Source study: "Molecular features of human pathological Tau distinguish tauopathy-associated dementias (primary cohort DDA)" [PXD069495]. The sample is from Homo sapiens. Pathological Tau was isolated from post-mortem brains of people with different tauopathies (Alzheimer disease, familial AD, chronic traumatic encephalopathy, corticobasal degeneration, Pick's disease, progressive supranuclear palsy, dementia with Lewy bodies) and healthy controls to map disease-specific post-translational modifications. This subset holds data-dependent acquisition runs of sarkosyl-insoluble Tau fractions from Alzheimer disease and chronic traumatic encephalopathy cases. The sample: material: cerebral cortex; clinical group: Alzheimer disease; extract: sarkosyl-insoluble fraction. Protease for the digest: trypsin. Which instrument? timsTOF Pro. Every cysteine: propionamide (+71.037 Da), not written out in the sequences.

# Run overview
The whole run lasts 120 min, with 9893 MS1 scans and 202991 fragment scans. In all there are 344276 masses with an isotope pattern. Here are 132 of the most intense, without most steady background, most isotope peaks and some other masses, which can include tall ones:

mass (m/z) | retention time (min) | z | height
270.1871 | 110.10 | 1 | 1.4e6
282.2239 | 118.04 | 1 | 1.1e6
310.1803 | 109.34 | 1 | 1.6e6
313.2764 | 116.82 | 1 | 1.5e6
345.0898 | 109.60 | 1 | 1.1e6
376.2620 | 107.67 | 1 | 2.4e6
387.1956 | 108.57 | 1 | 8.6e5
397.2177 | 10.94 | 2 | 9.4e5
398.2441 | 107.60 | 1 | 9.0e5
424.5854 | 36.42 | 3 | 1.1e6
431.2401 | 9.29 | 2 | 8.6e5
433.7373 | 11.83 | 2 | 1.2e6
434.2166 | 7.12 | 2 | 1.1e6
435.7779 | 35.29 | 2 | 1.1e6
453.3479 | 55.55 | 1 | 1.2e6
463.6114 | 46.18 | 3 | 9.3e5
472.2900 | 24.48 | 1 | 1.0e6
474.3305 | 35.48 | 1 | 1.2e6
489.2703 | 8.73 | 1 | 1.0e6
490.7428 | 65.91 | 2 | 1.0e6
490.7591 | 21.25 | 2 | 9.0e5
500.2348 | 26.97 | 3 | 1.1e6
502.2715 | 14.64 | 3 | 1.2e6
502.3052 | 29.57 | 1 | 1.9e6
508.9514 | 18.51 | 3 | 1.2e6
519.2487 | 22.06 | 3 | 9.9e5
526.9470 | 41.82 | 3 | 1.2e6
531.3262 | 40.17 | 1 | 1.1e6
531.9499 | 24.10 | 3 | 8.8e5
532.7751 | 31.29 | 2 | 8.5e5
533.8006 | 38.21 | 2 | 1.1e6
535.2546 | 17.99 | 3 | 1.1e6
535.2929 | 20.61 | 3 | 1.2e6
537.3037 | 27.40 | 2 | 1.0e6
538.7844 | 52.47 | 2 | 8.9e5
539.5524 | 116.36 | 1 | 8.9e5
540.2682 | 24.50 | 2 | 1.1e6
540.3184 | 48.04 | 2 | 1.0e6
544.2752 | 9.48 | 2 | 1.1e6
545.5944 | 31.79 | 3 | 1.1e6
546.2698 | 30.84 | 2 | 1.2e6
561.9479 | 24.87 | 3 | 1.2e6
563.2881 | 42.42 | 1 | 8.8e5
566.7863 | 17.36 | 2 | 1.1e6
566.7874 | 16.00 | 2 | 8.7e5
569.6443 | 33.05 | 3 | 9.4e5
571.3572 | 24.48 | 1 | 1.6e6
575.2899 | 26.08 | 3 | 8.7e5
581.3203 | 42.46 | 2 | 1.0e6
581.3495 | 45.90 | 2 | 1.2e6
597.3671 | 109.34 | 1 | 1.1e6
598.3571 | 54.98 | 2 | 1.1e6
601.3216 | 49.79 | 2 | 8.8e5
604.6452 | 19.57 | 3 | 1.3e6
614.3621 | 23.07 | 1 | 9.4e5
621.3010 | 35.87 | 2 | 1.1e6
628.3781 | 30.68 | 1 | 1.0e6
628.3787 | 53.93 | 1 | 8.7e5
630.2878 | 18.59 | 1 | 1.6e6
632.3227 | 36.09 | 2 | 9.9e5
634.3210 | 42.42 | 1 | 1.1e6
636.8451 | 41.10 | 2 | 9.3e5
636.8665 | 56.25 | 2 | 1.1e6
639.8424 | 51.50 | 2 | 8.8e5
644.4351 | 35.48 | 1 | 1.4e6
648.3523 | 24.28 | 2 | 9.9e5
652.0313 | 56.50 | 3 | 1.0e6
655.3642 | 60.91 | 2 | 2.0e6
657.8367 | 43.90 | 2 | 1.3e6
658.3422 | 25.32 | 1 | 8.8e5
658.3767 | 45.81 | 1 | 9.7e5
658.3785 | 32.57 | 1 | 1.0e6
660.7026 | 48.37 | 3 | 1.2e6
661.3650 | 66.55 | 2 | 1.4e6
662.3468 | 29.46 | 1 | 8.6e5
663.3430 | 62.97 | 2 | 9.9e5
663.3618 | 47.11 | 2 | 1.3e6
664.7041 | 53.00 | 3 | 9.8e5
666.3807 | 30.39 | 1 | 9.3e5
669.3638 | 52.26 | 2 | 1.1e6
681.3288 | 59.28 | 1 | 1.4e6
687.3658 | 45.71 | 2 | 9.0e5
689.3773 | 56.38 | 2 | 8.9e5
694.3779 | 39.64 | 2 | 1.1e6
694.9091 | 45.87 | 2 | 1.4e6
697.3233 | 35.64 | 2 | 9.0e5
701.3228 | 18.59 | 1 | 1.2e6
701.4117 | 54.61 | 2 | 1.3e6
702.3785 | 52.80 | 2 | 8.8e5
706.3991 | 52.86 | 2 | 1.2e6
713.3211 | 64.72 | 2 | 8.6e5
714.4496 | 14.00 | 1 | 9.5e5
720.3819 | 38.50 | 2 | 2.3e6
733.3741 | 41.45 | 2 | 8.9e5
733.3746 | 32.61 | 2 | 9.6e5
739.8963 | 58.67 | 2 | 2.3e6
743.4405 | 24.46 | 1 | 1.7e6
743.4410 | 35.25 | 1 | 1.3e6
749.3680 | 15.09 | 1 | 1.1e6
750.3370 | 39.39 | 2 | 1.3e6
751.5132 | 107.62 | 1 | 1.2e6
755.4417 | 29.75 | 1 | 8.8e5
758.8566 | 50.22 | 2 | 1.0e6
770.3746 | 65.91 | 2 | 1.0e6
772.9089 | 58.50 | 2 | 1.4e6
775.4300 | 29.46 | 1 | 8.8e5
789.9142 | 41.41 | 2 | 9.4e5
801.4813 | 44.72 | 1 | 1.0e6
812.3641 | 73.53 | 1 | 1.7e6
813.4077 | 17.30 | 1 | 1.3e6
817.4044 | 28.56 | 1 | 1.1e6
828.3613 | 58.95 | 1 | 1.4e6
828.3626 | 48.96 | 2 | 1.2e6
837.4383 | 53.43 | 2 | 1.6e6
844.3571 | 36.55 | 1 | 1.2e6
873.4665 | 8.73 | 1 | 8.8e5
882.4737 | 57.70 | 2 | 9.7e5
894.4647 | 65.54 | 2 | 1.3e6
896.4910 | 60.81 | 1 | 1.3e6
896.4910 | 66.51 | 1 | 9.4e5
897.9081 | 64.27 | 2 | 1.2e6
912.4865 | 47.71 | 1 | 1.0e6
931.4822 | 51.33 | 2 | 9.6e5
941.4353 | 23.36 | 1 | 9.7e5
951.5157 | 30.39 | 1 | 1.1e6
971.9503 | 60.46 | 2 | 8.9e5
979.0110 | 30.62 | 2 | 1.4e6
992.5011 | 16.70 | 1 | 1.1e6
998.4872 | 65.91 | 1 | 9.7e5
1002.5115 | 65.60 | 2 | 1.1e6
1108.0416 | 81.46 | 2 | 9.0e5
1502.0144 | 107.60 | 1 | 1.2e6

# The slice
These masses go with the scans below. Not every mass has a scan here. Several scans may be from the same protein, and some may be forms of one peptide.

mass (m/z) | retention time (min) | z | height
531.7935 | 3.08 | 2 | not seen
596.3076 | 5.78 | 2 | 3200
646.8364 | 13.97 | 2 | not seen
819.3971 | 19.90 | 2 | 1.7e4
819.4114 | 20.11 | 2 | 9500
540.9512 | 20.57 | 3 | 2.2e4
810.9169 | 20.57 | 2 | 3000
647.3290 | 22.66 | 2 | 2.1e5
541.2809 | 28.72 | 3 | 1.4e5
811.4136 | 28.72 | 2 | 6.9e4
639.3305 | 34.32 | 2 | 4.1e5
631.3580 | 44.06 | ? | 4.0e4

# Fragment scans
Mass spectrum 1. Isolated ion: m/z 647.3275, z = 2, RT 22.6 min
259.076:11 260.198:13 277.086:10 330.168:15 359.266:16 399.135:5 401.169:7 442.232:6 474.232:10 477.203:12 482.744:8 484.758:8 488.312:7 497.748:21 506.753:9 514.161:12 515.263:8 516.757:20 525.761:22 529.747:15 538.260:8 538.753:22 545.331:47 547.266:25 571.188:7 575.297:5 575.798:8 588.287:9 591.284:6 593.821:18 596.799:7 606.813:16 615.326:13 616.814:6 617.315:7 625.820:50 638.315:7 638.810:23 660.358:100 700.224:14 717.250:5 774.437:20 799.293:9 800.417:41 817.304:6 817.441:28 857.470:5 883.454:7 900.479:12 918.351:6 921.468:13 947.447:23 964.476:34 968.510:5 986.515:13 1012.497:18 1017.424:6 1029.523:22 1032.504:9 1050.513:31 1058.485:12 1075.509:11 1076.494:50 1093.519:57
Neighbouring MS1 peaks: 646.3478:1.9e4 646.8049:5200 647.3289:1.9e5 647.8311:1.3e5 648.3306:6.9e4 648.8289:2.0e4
Sequence: TVEM[Oxidation]R[Deamidated]DGEVIK
How sure: probable, 90%
From: Glial fibrillary acidic protein (GFAP, P14136)
Peak identities:
259.076 11 internal EM[Oxidation]-H2O
260.198 13 y2
277.086 10 internal EM[Oxidation]
330.168 15 b3
359.266 16 y3
399.135 5 ?
401.169 7 internal DGEV
442.232 6 ?
474.232 10 y8-NH3++
477.203 12 b4
482.744 8 y8++
484.758 8 ?
488.312 7 y4
497.748 21 ?
506.753 9 ?
514.161 12 ?
515.263 8 y9-CH4SO++
516.757 20 ?
525.761 22 ?
529.747 15 ?
538.260 8 y9-H2O++
538.753 22 y9-NH3++
545.331 47 y5
547.266 25 y9++
571.188 7 ?
575.297 5 ?
575.798 8 ?
588.287 9 y10-NH3++
591.284 6 ?
593.821 18 ?
596.799 7 y10++
606.813 16 ?
615.326 13 prec-CH4SO++
616.814 6 ?
617.315 7 ?
625.820 50 ?
638.315 7 prec-H2O++
638.810 23 prec-NH3++
660.358 100 y6
700.224 14 ?
717.250 5 ?
774.437 20 ?
799.293 9 ?
800.417 41 y7-NH3
817.304 6 ?
817.441 28 y7
857.470 5 ?
883.454 7 ?
900.479 12 y8-CH4SO
918.351 6 b8-NH3
921.468 13 ?
947.447 23 y8-NH3
964.476 34 y8
968.510 5 ?
986.515 13 ?
1012.497 18 ?
1017.424 6 b9-NH3
1029.523 22 y9-CH4SO
1032.504 9 ?
1050.513 31 ?
1058.485 12 ?
1075.509 11 y9-H2O
1076.494 50 y9-NH3
1093.519 57 y9

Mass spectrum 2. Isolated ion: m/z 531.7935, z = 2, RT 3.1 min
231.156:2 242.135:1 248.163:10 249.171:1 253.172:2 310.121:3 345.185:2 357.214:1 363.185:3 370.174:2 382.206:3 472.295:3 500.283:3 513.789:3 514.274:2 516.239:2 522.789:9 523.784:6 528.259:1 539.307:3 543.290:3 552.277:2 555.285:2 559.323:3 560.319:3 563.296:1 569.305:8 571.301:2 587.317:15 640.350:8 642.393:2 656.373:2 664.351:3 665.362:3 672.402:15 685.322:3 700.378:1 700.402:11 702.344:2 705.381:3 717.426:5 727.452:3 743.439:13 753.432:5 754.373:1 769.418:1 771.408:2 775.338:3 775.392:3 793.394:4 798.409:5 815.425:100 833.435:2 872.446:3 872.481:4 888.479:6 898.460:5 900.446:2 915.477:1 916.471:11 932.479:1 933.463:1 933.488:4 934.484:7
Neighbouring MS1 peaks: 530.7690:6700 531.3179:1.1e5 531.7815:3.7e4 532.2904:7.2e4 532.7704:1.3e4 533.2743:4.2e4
Sequence: IRETSLDTK
How sure: confident, 99%
From: Glial fibrillary acidic protein (GFAP, P14136)
Peak identities:
231.156 2 ?
242.135 1 b4-NH3++
248.163 10 y2
249.171 1 ?
253.172 2 ?
310.121 3 ?
345.185 2 ?
357.214 1 ?
363.185 3 y3
370.174 2 ?
382.206 3 b3-NH3
472.295 3 ?
500.283 3 b4
513.789 3 ?
514.274 2 ?
516.239 2 ?
522.789 9 prec-H2O++
523.784 6 ?
528.259 1 ?
539.307 3 ?
543.290 3 ?
552.277 2 ?
555.285 2 ?
559.323 3 a5
560.319 3 ?
563.296 1 y5
569.305 8 b5-H2O
571.301 2 ?
587.317 15 b5
640.350 8 ?
642.393 2 ?
656.373 2 ?
664.351 3 y6
665.362 3 ?
672.402 15 a6
685.322 3 ?
700.378 1 ?
700.402 11 b6
702.344 2 ?
705.381 3 ?
717.426 5 ?
727.452 3 ?
743.439 13 ?
753.432 5 ?
754.373 1 ?
769.418 1 ?
771.408 2 ?
775.338 3 ?
775.392 3 y7-H2O
793.394 4 y7
798.409 5 b7-NH3
815.425 100 b7
833.435 2 ?
872.446 3 ?
872.481 4 ?
888.479 6 a8
898.460 5 b8-H2O
900.446 2 ?
915.477 1 ?
916.471 11 b8
932.479 1 y8-NH3
933.463 1 ?
933.488 4 ?
934.484 7 ?

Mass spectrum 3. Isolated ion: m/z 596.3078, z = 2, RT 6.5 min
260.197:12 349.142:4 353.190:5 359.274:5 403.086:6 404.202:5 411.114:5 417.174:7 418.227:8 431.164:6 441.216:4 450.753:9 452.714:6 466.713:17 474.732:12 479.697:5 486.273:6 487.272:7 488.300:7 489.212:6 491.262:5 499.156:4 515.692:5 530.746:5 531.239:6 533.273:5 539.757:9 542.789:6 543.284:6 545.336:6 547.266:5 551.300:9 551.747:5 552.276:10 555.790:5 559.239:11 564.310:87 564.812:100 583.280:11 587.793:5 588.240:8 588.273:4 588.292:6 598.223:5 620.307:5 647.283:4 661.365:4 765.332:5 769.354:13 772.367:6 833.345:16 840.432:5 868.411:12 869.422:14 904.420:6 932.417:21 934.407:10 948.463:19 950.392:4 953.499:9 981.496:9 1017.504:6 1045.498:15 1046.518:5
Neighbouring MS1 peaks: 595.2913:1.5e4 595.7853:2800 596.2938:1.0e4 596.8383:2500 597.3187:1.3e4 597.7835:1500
Relative to scan 1, this peptide measures about 102.04 Da lighter. Recurring here: that scan's y2, y4 and y5.
Sequence: VEM[Oxidation]RDGEVIK
How sure: confident, 99%
From: Glial fibrillary acidic protein (GFAP, P14136)
Peak identities:
260.197 12 y2
349.142 4 ?
353.190 5 ?
359.274 5 ?
403.086 6 ?
404.202 5 ?
411.114 5 ?
417.174 7 b7++
418.227 8 ?
431.164 6 ?
441.216 4 ?
450.753 9 ?
452.714 6 ?
466.713 17 b8++
474.732 12 ?
479.697 5 ?
486.273 6 ?
487.272 7 ?
488.300 7 y4
489.212 6 ?
491.262 5 ?
499.156 4 ?
515.692 5 ?
530.746 5 ?
531.239 6 ?
533.273 5 ?
539.757 9 ?
542.789 6 ?
543.284 6 ?
545.336 6 y5
547.266 5 ?
551.300 9 ?
551.747 5 ?
552.276 10 ?
555.790 5 ?
559.239 11 ?
564.310 87 prec-CH4SO++
564.812 100 prec-CH4SO++ M+1
583.280 11 b5-CH4SO
587.793 5 prec-NH3++
588.240 8 ?
588.273 4 ?
588.292 6 prec-NH3++ M+1
598.223 5 ?
620.307 5 ?
647.283 4 b5
661.365 4 ?
765.332 5 ?
769.354 13 ?
772.367 6 ?
833.345 16 b7
840.432 5 ?
868.411 12 b8-CH4SO
869.422 14 ?
904.420 6 a8
932.417 21 b8
934.407 10 ?
948.463 19 ?
950.392 4 ?
953.499 9 ?
981.496 9 b9-CH4SO
1017.504 6 a9
1045.498 15 b9
1046.518 5 ?

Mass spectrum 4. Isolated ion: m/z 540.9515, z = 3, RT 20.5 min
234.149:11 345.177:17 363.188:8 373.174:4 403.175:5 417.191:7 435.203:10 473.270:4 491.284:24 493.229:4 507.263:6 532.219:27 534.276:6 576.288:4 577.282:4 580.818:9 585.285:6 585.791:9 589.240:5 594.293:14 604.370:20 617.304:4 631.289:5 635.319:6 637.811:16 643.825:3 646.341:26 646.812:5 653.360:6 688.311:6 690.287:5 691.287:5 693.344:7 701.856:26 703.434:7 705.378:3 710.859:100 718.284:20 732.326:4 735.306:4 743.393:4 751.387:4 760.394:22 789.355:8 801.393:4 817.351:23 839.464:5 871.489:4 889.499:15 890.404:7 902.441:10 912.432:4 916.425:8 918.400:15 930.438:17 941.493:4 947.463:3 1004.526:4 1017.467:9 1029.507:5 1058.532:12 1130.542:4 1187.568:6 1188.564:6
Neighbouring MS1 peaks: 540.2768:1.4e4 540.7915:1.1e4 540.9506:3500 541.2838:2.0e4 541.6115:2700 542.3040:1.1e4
Against scan 1, this peptide measures about 327.19 Da heavier. Shifted by that mass, divided by the ion's charge: scan 1's y8++ to 646.341 (y11++ here), y9++ to 710.859 (y12++ here), y10++ to 760.394 (y13++ here).
Sequence: TVEMRDGEVIKESK
How sure: confident, 99%
From: Glial fibrillary acidic protein (GFAP, P14136)
Peak identities:
234.149 11 y2
345.177 17 y3-H2O
363.188 8 y3
373.174 4 ?
403.175 5 internal MRD
417.191 7 internal EMR
435.203 10 ?
473.270 4 y4-H2O
491.284 24 y4
493.229 4 ?
507.263 6 y13+++
532.219 27 internal EMRD
534.276 6 ?
576.288 4 ?
577.282 4 ?
580.818 9 y10++
585.285 6 ?
585.791 9 ?
589.240 5 ?
594.293 14 ?
604.370 20 y5
617.304 4 b5
631.289 5 ?
635.319 6 ?
637.811 16 ?
643.825 3 ?
646.341 26 y11++
646.812 5 ?
653.360 6 ?
688.311 6 ?
690.287 5 ?
691.287 5 ?
693.344 7 ?
701.856 26 y12-H2O++
703.434 7 y6
705.378 3 ?
710.859 100 y12++
718.284 20 ?
732.326 4 ?
735.306 4 ?
743.393 4 ?
751.387 4 y13-H2O++
760.394 22 y13++
789.355 8 b7
801.393 4 ?
817.351 23 ?
839.464 5 ?
871.489 4 y8-H2O
889.499 15 y8
890.404 7 a8
902.441 10 ?
912.432 4 ?
916.425 8 ?
918.400 15 b8
930.438 17 ?
941.493 4 ?
947.463 3 ?
1004.526 4 y9
1017.467 9 b9
1029.507 5 ?
1058.532 12 ?
1130.542 4 b10
1187.568 6 ?
1188.564 6 ?

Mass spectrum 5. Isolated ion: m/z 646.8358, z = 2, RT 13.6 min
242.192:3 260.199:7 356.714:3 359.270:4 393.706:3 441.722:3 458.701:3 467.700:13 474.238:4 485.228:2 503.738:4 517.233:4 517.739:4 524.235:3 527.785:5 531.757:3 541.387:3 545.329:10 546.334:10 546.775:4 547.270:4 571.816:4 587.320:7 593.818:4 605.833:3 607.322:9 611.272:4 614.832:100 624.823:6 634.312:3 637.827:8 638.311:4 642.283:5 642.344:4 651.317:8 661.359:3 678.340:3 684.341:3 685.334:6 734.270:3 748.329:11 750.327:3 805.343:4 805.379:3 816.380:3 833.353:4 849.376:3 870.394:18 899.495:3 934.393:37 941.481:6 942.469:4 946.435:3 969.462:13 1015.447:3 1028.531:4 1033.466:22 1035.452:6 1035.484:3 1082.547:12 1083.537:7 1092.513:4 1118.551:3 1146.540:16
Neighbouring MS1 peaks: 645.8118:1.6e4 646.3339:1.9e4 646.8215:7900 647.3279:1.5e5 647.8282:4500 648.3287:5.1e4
Relative to scan 1, this peptide measures about 0.98 Da lighter. Shared peaks include that scan's y2, y3 and y5. Shifted by that mass, divided by the ion's charge: that scan's y9++ to 546.775.
Sequence: TVEM[Oxidation]RDGEVIK
How sure: confident, 99%
From: Glial fibrillary acidic protein (GFAP, P14136)
Peak identities:
242.192 3 ?
260.199 7 y2
356.714 3 ?
359.270 4 y3
393.706 3 ?
441.722 3 ?
458.701 3 b8-H2O++
467.700 13 b8++
474.238 4 ?
485.228 2 ?
503.738 4 ?
517.233 4 b9++
517.739 4 b9++ M+1
524.235 3 ?
527.785 5 ?
531.757 3 ?
541.387 3 ?
545.329 10 y5
546.334 10 ?
546.775 4 y9++
547.270 4 ?
571.816 4 ?
587.320 7 ?
593.818 4 ?
605.833 3 ?
607.322 9 ?
611.272 4 ?
614.832 100 prec-CH4SO++
624.823 6 ?
634.312 3 ?
637.827 8 prec-H2O++
638.311 4 prec-NH3++
642.283 5 ?
642.344 4 y6-H2O
651.317 8 ?
661.359 3 ?
678.340 3 ?
684.341 3 ?
685.334 6 ?
734.270 3 ?
748.329 11 b6
750.327 3 ?
805.343 4 b7
805.379 3 ?
816.380 3 ?
833.353 4 ?
849.376 3 ?
870.394 18 b8-CH4SO
899.495 3 y8-CH4SO
934.393 37 b8
941.481 6 ?
942.469 4 ?
946.435 3 ?
969.462 13 b9-CH4SO
1015.447 3 b9-H2O
1028.531 4 y9-CH4SO
1033.466 22 b9
1035.452 6 ?
1035.484 3 ?
1082.547 12 b10-CH4SO
1083.537 7 ?
1092.513 4 ?
1118.551 3 a10
1146.540 16 b10

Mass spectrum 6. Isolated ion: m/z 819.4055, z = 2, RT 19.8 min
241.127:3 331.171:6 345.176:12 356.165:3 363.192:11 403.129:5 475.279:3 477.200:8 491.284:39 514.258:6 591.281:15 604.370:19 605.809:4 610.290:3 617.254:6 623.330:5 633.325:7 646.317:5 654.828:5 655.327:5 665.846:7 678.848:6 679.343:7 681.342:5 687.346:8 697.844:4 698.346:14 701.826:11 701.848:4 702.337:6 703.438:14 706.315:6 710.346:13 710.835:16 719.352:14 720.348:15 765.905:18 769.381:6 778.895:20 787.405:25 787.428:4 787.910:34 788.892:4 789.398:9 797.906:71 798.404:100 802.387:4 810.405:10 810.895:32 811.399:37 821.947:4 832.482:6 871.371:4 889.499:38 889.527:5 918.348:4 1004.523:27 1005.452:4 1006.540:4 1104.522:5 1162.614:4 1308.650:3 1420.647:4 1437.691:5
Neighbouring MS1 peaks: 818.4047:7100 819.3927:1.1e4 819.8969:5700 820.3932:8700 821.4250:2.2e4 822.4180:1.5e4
Relative to scan 1, this peptide measures about 344.16 Da heavier. Shared peaks include scan 1's b4. Moved by the same mass: that scan's y3 to 703.438 (y6 here), y4 to 832.482 (y7 here), y5 to 889.499 (y8 here), y6 to 1004.523 (y9 here), y8 to 1308.650 (y11 here).
Sequence: TVEM[Oxidation]R[Deamidated]DGEVIKESK
How sure: probable, 90%
From: Glial fibrillary acidic protein (GFAP, P14136)
Peak identities:
241.127 3 ?
331.171 6 ?
345.176 12 y3-H2O
356.165 3 ?
363.192 11 y3
403.129 5 ?
475.279 3 ?
477.200 8 b4
491.284 39 y4
514.258 6 ?
591.281 15 ?
604.370 19 y5
605.809 4 ?
610.290 3 ?
617.254 6 b5-NH3
623.330 5 ?
633.325 7 ?
646.317 5 y11-NH3++
654.828 5 y11++
655.327 5 y11++ M+1
665.846 7 ?
678.848 6 ?
679.343 7 ?
681.342 5 ?
687.346 8 ?
697.844 4 ?
698.346 14 ?
701.826 11 ?
701.848 4 ?
702.337 6 ?
703.438 14 y6
706.315 6 ?
710.346 13 y12-H2O++
710.835 16 y12-NH3++
719.352 14 y12++
720.348 15 ?
765.905 18 ?
769.381 6 ?
778.895 20 ?
787.405 25 prec-CH4SO++
787.428 4 ?
787.910 34 prec-CH4SO++ M+1
788.892 4 ?
789.398 9 ?
797.906 71 ?
798.404 100 ?
802.387 4 ?
810.405 10 prec-H2O++
810.895 32 prec-NH3++
811.399 37 prec-NH3++ M+1
821.947 4 ?
832.482 6 y7
871.371 4 ?
889.499 38 y8
889.527 5 ?
918.348 4 b8-NH3
1004.523 27 y9
1005.452 4 ?
1006.540 4 ?
1104.522 5 ?
1162.614 4 ?
1308.650 3 y11
1420.647 4 y12-NH3
1437.691 5 y12

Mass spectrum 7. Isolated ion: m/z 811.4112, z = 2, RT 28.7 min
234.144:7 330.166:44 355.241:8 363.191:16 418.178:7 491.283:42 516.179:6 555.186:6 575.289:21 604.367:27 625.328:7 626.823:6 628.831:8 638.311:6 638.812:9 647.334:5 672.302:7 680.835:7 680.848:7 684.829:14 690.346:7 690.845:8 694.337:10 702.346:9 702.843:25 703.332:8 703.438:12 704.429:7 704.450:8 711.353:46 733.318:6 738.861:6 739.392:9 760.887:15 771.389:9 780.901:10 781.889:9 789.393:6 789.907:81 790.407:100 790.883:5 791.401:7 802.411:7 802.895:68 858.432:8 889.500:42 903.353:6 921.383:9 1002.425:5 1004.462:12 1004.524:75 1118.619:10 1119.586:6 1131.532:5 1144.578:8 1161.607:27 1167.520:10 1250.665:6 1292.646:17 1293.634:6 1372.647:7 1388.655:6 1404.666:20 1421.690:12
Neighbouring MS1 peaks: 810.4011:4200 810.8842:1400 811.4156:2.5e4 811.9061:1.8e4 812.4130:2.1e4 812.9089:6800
Compared with scan 4, this peptide measures about 0.98 Da heavier. The peaks in common include that scan's y2, y3, y4, y5, y6, y8 and y9. Shifted by that mass, divided by the ion's charge: scan 4's b10 to 1131.532, y12++ to 711.353, y13++ to 760.887.
Sequence: TVEMR[Deamidated]DGEVIKESK
How sure: probable, 90%
From: Glial fibrillary acidic protein (GFAP, P14136)
Peak identities:
234.144 7 y2
330.166 44 b3
355.241 8 ?
363.191 16 y3
418.178 7 internal EMR[Deamidated]
491.283 42 y4
516.179 6 ?
555.186 6 ?
575.289 21 ?
604.367 27 y5
625.328 7 ?
626.823 6 ?
628.831 8 ?
638.311 6 y11-NH3++
638.812 9 ?
647.334 5 ?
672.302 7 ?
680.835 7 ?
680.848 7 ?
684.829 14 ?
690.346 7 ?
690.845 8 ?
694.337 10 ?
702.346 9 y12-H2O++
702.843 25 y12-NH3++
703.332 8 ?
703.438 12 y6
704.429 7 ?
704.450 8 ?
711.353 46 y12++
733.318 6 b6
738.861 6 ?
739.392 9 ?
760.887 15 y13++
771.389 9 ?
780.901 10 ?
781.889 9 ?
789.393 6 ?
789.907 81 ?
790.407 100 ?
790.883 5 ?
791.401 7 ?
802.411 7 prec-H2O++
802.895 68 prec-NH3++
858.432 8 ?
889.500 42 y8
903.353 6 ?
921.383 9 ?
1002.425 5 ?
1004.462 12 ?
1004.524 75 y9
1118.619 10 ?
1119.586 6 ?
1131.532 5 b10
1144.578 8 y10-NH3
1161.607 27 y10
1167.520 10 ?
1250.665 6 ?
1292.646 17 y11
1293.634 6 ?
1372.647 7 ?
1388.655 6 b12
1404.666 20 y12-NH3
1421.690 12 y12

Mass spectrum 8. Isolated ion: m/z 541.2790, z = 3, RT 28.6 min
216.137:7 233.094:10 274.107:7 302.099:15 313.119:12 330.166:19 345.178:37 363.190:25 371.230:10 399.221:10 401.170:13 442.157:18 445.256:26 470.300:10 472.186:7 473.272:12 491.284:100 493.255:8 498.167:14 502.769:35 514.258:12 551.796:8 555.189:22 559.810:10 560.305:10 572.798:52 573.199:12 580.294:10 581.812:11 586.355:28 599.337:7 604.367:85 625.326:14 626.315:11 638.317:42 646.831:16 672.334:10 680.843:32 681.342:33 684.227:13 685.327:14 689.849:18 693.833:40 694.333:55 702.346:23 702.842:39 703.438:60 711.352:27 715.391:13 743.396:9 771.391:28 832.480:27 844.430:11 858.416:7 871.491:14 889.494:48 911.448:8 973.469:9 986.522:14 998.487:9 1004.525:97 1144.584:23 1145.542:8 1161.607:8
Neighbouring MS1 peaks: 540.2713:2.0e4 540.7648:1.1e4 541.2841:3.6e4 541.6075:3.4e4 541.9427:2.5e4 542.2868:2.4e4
The same neutral mass as scan 7, at another charge and at about the same time. The peaks in common include that scan's y3, y4, y5, y6, y8, y9, y10 and y12++.
Sequence: TVEMR[Deamidated]DGEVIKESK
How sure: probable, 90%
From: Glial fibrillary acidic protein (GFAP, P14136)
Peak identities:
216.137 7 y2-H2O
233.094 10 ?
274.107 7 ?
302.099 15 internal DGE
313.119 12 ?
330.166 19 b3
345.178 37 y3-H2O
363.190 25 y3
371.230 10 internal IKE
399.221 10 ?
401.170 13 internal DGEV
442.157 18 ?
445.256 26 y8++
470.300 10 internal EVIK
472.186 7 ?
473.272 12 y4-H2O
491.284 100 y4
493.255 8 ?
498.167 14 ?
502.769 35 y9++
514.258 12 ?
551.796 8 ?
555.189 22 ?
559.810 10 ?
560.305 10 ?
572.798 52 y10-NH3++
573.199 12 ?
580.294 10 ?
581.812 11 ?
586.355 28 y5-H2O
599.337 7 ?
604.367 85 y5
625.326 14 ?
626.315 11 ?
638.317 42 y11-NH3++
646.831 16 y11++
672.334 10 ?
680.843 32 ?
681.342 33 ?
684.227 13 ?
685.327 14 ?
689.849 18 ?
693.833 40 ?
694.333 55 ?
702.346 23 y12-H2O++
702.842 39 y12-NH3++
703.438 60 y6
711.352 27 y12++
715.391 13 ?
743.396 9 ?
771.391 28 ?
832.480 27 y7
844.430 11 ?
858.416 7 ?
871.491 14 y8-H2O
889.494 48 y8
911.448 8 ?
973.469 9 ?
986.522 14 y9-H2O
998.487 9 ?
1004.525 97 y9
1144.584 23 y10-NH3
1145.542 8 ?
1161.607 8 y10

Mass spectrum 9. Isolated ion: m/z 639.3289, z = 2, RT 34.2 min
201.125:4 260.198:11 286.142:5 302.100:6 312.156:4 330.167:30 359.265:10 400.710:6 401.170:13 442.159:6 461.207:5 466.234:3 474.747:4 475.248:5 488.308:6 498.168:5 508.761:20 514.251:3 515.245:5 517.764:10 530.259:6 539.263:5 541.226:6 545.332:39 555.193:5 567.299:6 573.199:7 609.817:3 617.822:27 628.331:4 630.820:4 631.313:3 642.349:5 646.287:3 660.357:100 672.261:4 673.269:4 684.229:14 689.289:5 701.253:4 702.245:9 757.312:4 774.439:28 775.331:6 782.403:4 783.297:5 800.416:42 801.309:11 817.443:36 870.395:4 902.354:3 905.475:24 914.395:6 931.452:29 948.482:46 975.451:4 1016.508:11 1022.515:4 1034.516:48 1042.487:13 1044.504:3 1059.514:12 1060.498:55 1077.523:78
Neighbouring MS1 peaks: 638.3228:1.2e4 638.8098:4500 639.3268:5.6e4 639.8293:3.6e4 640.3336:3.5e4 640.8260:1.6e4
Compared with scan 1, the neutral mass is about 16.00 Da lighter. Shared peaks include that scan's b3, y2, y3, y4, y5, y6 and y7. Moved by the same mass, divided by the ion's charge: scan 1's b4 to 461.207, y8 to 948.482, y8++ to 474.747, y9 to 1077.523, y9++ to 539.263.
Sequence: TVEMR[Deamidated]DGEVIK
How sure: probable, 90%
From: Glial fibrillary acidic protein (GFAP, P14136)
Peak identities:
201.125 4 b2
260.198 11 y2
286.142 5 internal GEV
302.100 6 internal DGE
312.156 4 b3-H2O
330.167 30 b3
359.265 10 y3
400.710 6 y7-NH3++
401.170 13 internal DGEV
442.159 6 ?
461.207 5 b4
466.234 3 y8-NH3++
474.747 4 y8++
475.248 5 y8++ M+1
488.308 6 y4
498.168 5 ?
508.761 20 ?
514.251 3 ?
515.245 5 ?
517.764 10 ?
530.259 6 y9-H2O++
539.263 5 y9++
541.226 6 ?
545.332 39 y5
555.193 5 ?
567.299 6 ?
573.199 7 ?
609.817 3 ?
617.822 27 ?
628.331 4 ?
630.820 4 ?
631.313 3 ?
642.349 5 y6-H2O
646.287 3 ?
660.357 100 y6
672.261 4 ?
673.269 4 ?
684.229 14 ?
689.289 5 ?
701.253 4 ?
702.245 9 ?
757.312 4 ?
774.439 28 ?
775.331 6 ?
782.403 4 ?
783.297 5 ?
800.416 42 y7-NH3
801.309 11 ?
817.443 36 y7
870.395 4 ?
902.354 3 b8-NH3
905.475 24 ?
914.395 6 ?
931.452 29 y8-NH3
948.482 46 y8
975.451 4 ?
1016.508 11 ?
1022.515 4 ?
1034.516 48 ?
1042.487 13 ?
1044.504 3 ?
1059.514 12 y9-H2O
1060.498 55 y9-NH3
1077.523 78 y9

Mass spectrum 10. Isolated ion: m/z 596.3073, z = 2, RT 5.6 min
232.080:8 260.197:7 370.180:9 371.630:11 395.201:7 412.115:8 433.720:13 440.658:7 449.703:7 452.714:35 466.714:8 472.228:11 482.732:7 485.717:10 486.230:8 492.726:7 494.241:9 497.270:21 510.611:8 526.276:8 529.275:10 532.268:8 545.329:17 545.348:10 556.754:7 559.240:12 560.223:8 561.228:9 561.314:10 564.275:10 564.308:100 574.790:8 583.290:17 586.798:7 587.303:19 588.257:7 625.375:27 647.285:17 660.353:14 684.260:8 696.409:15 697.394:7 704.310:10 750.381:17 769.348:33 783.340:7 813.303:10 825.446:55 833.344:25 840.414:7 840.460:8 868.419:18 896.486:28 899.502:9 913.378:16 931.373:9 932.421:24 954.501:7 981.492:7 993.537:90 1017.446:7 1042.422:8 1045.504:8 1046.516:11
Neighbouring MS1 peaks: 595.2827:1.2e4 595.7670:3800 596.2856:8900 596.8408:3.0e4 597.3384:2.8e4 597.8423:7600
The same precursor as scan 3. Shared peaks include that scan's b5, b7, b8, b8++, b9, y2 and y5.
Sequence: VEM[Oxidation]RDGEVIK
How sure: confident, 99%
From: Glial fibrillary acidic protein (GFAP, P14136)
Peak identities:
232.080 8 ?
260.197 7 y2
370.180 9 ?
371.630 11 ?
395.201 7 ?
412.115 8 ?
433.720 13 ?
440.658 7 ?
449.703 7 ?
452.714 35 ?
466.714 8 b8++
472.228 11 ?
482.732 7 ?
485.717 10 ?
486.230 8 ?
492.726 7 ?
494.241 9 ?
497.270 21 ?
510.611 8 ?
526.276 8 ?
529.275 10 ?
532.268 8 b4
545.329 17 y5
545.348 10 ?
556.754 7 ?
559.240 12 ?
560.223 8 ?
561.228 9 ?
561.314 10 ?
564.275 10 ?
564.308 100 prec-CH4SO++
574.790 8 ?
583.290 17 b5-CH4SO
586.798 7 ?
587.303 19 prec-H2O++
588.257 7 ?
625.375 27 ?
647.285 17 b5
660.353 14 y6
684.260 8 ?
696.409 15 ?
697.394 7 ?
704.310 10 b6
750.381 17 ?
769.348 33 b7-CH4SO
783.340 7 ?
813.303 10 ?
825.446 55 ?
833.344 25 b7
840.414 7 ?
840.460 8 ?
868.419 18 b8-CH4SO
896.486 28 ?
899.502 9 y8-CH4SO
913.378 16 ?
931.373 9 ?
932.421 24 b8
954.501 7 ?
981.492 7 ?
993.537 90 ?
1017.446 7 ?
1042.422 8 ?
1045.504 8 b9
1046.516 11 ?

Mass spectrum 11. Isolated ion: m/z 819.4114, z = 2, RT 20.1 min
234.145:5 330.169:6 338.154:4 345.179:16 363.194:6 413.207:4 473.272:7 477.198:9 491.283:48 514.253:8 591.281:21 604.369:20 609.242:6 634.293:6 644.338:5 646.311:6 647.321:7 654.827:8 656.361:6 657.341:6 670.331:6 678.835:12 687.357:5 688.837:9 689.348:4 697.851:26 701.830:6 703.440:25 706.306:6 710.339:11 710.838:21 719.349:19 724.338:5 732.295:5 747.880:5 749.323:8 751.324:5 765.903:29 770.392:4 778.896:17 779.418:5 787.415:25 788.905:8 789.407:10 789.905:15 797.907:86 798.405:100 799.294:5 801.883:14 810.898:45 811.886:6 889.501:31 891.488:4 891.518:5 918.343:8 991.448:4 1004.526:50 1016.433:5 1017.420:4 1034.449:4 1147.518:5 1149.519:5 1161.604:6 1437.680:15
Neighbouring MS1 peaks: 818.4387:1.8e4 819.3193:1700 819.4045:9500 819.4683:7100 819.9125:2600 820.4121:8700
The same precursor as scan 6 and at about the same time. Shared peaks include that scan's y4, y5, y6, y8, y9, y11++, y12 and y12++.
Sequence: TVEM[Oxidation]R[Deamidated]DGEVIKESK
How sure: probable, 90%
From: Glial fibrillary acidic protein (GFAP, P14136)
Peak identities:
234.145 5 y2
330.169 6 b3
338.154 4 ?
345.179 16 y3-H2O
363.194 6 y3
413.207 4 ?
473.272 7 y4-H2O
477.198 9 b4
491.283 48 y4
514.253 8 ?
591.281 21 ?
604.369 20 y5
609.242 6 ?
634.293 6 b5
644.338 5 ?
646.311 6 y11-NH3++
647.321 7 ?
654.827 8 y11++
656.361 6 ?
657.341 6 ?
670.331 6 ?
678.835 12 ?
687.357 5 ?
688.837 9 ?
689.348 4 ?
697.851 26 ?
701.830 6 ?
703.440 25 y6
706.306 6 ?
710.339 11 y12-H2O++
710.838 21 y12-NH3++
719.349 19 y12++
724.338 5 ?
732.295 5 b6-NH3
747.880 5 ?
749.323 8 b6
751.324 5 ?
765.903 29 ?
770.392 4 ?
778.896 17 ?
779.418 5 ?
787.415 25 ?
788.905 8 ?
789.407 10 ?
789.905 15 ?
797.907 86 ?
798.405 100 ?
799.294 5 ?
801.883 14 ?
810.898 45 prec-NH3++
811.886 6 ?
889.501 31 y8
891.488 4 ?
891.518 5 ?
918.343 8 b8-NH3
991.448 4 ?
1004.526 50 y9
1016.433 5 b9-H2O
1017.420 4 b9-NH3
1034.449 4 b9
1147.518 5 b10
1149.519 5 ?
1161.604 6 y10
1437.680 15 y12

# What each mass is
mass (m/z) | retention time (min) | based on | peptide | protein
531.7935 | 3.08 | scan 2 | IRETSLDTK | GFAP
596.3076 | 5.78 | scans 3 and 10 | VEM[Oxidation]RDGEVIK | GFAP
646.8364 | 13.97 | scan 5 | TVEM[Oxidation]RDGEVIK | GFAP
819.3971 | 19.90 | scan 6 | TVEM[Oxidation]R[Deamidated]DGEVIKESK | GFAP
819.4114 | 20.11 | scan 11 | TVEM[Oxidation]R[Deamidated]DGEVIKESK | GFAP
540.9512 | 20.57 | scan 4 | TVEMRDGEVIKESK | GFAP
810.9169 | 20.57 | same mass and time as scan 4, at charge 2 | TVEMRDGEVIKESK | GFAP
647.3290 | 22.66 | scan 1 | TVEM[Oxidation]R[Deamidated]DGEVIK | GFAP
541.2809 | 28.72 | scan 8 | TVEMR[Deamidated]DGEVIKESK | GFAP
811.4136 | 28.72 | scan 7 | TVEMR[Deamidated]DGEVIKESK | GFAP
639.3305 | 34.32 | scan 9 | TVEMR[Deamidated]DGEVIK | GFAP
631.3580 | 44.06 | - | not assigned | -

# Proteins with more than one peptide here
- Scans 1, 2, 3, 4, 5, 6, 7, 8, 9, 10 and 11: 4 peptides of Glial fibrillary acidic protein (GFAP, P14136). These scans cover residues 389-397 and 412-425 of its 432 residues.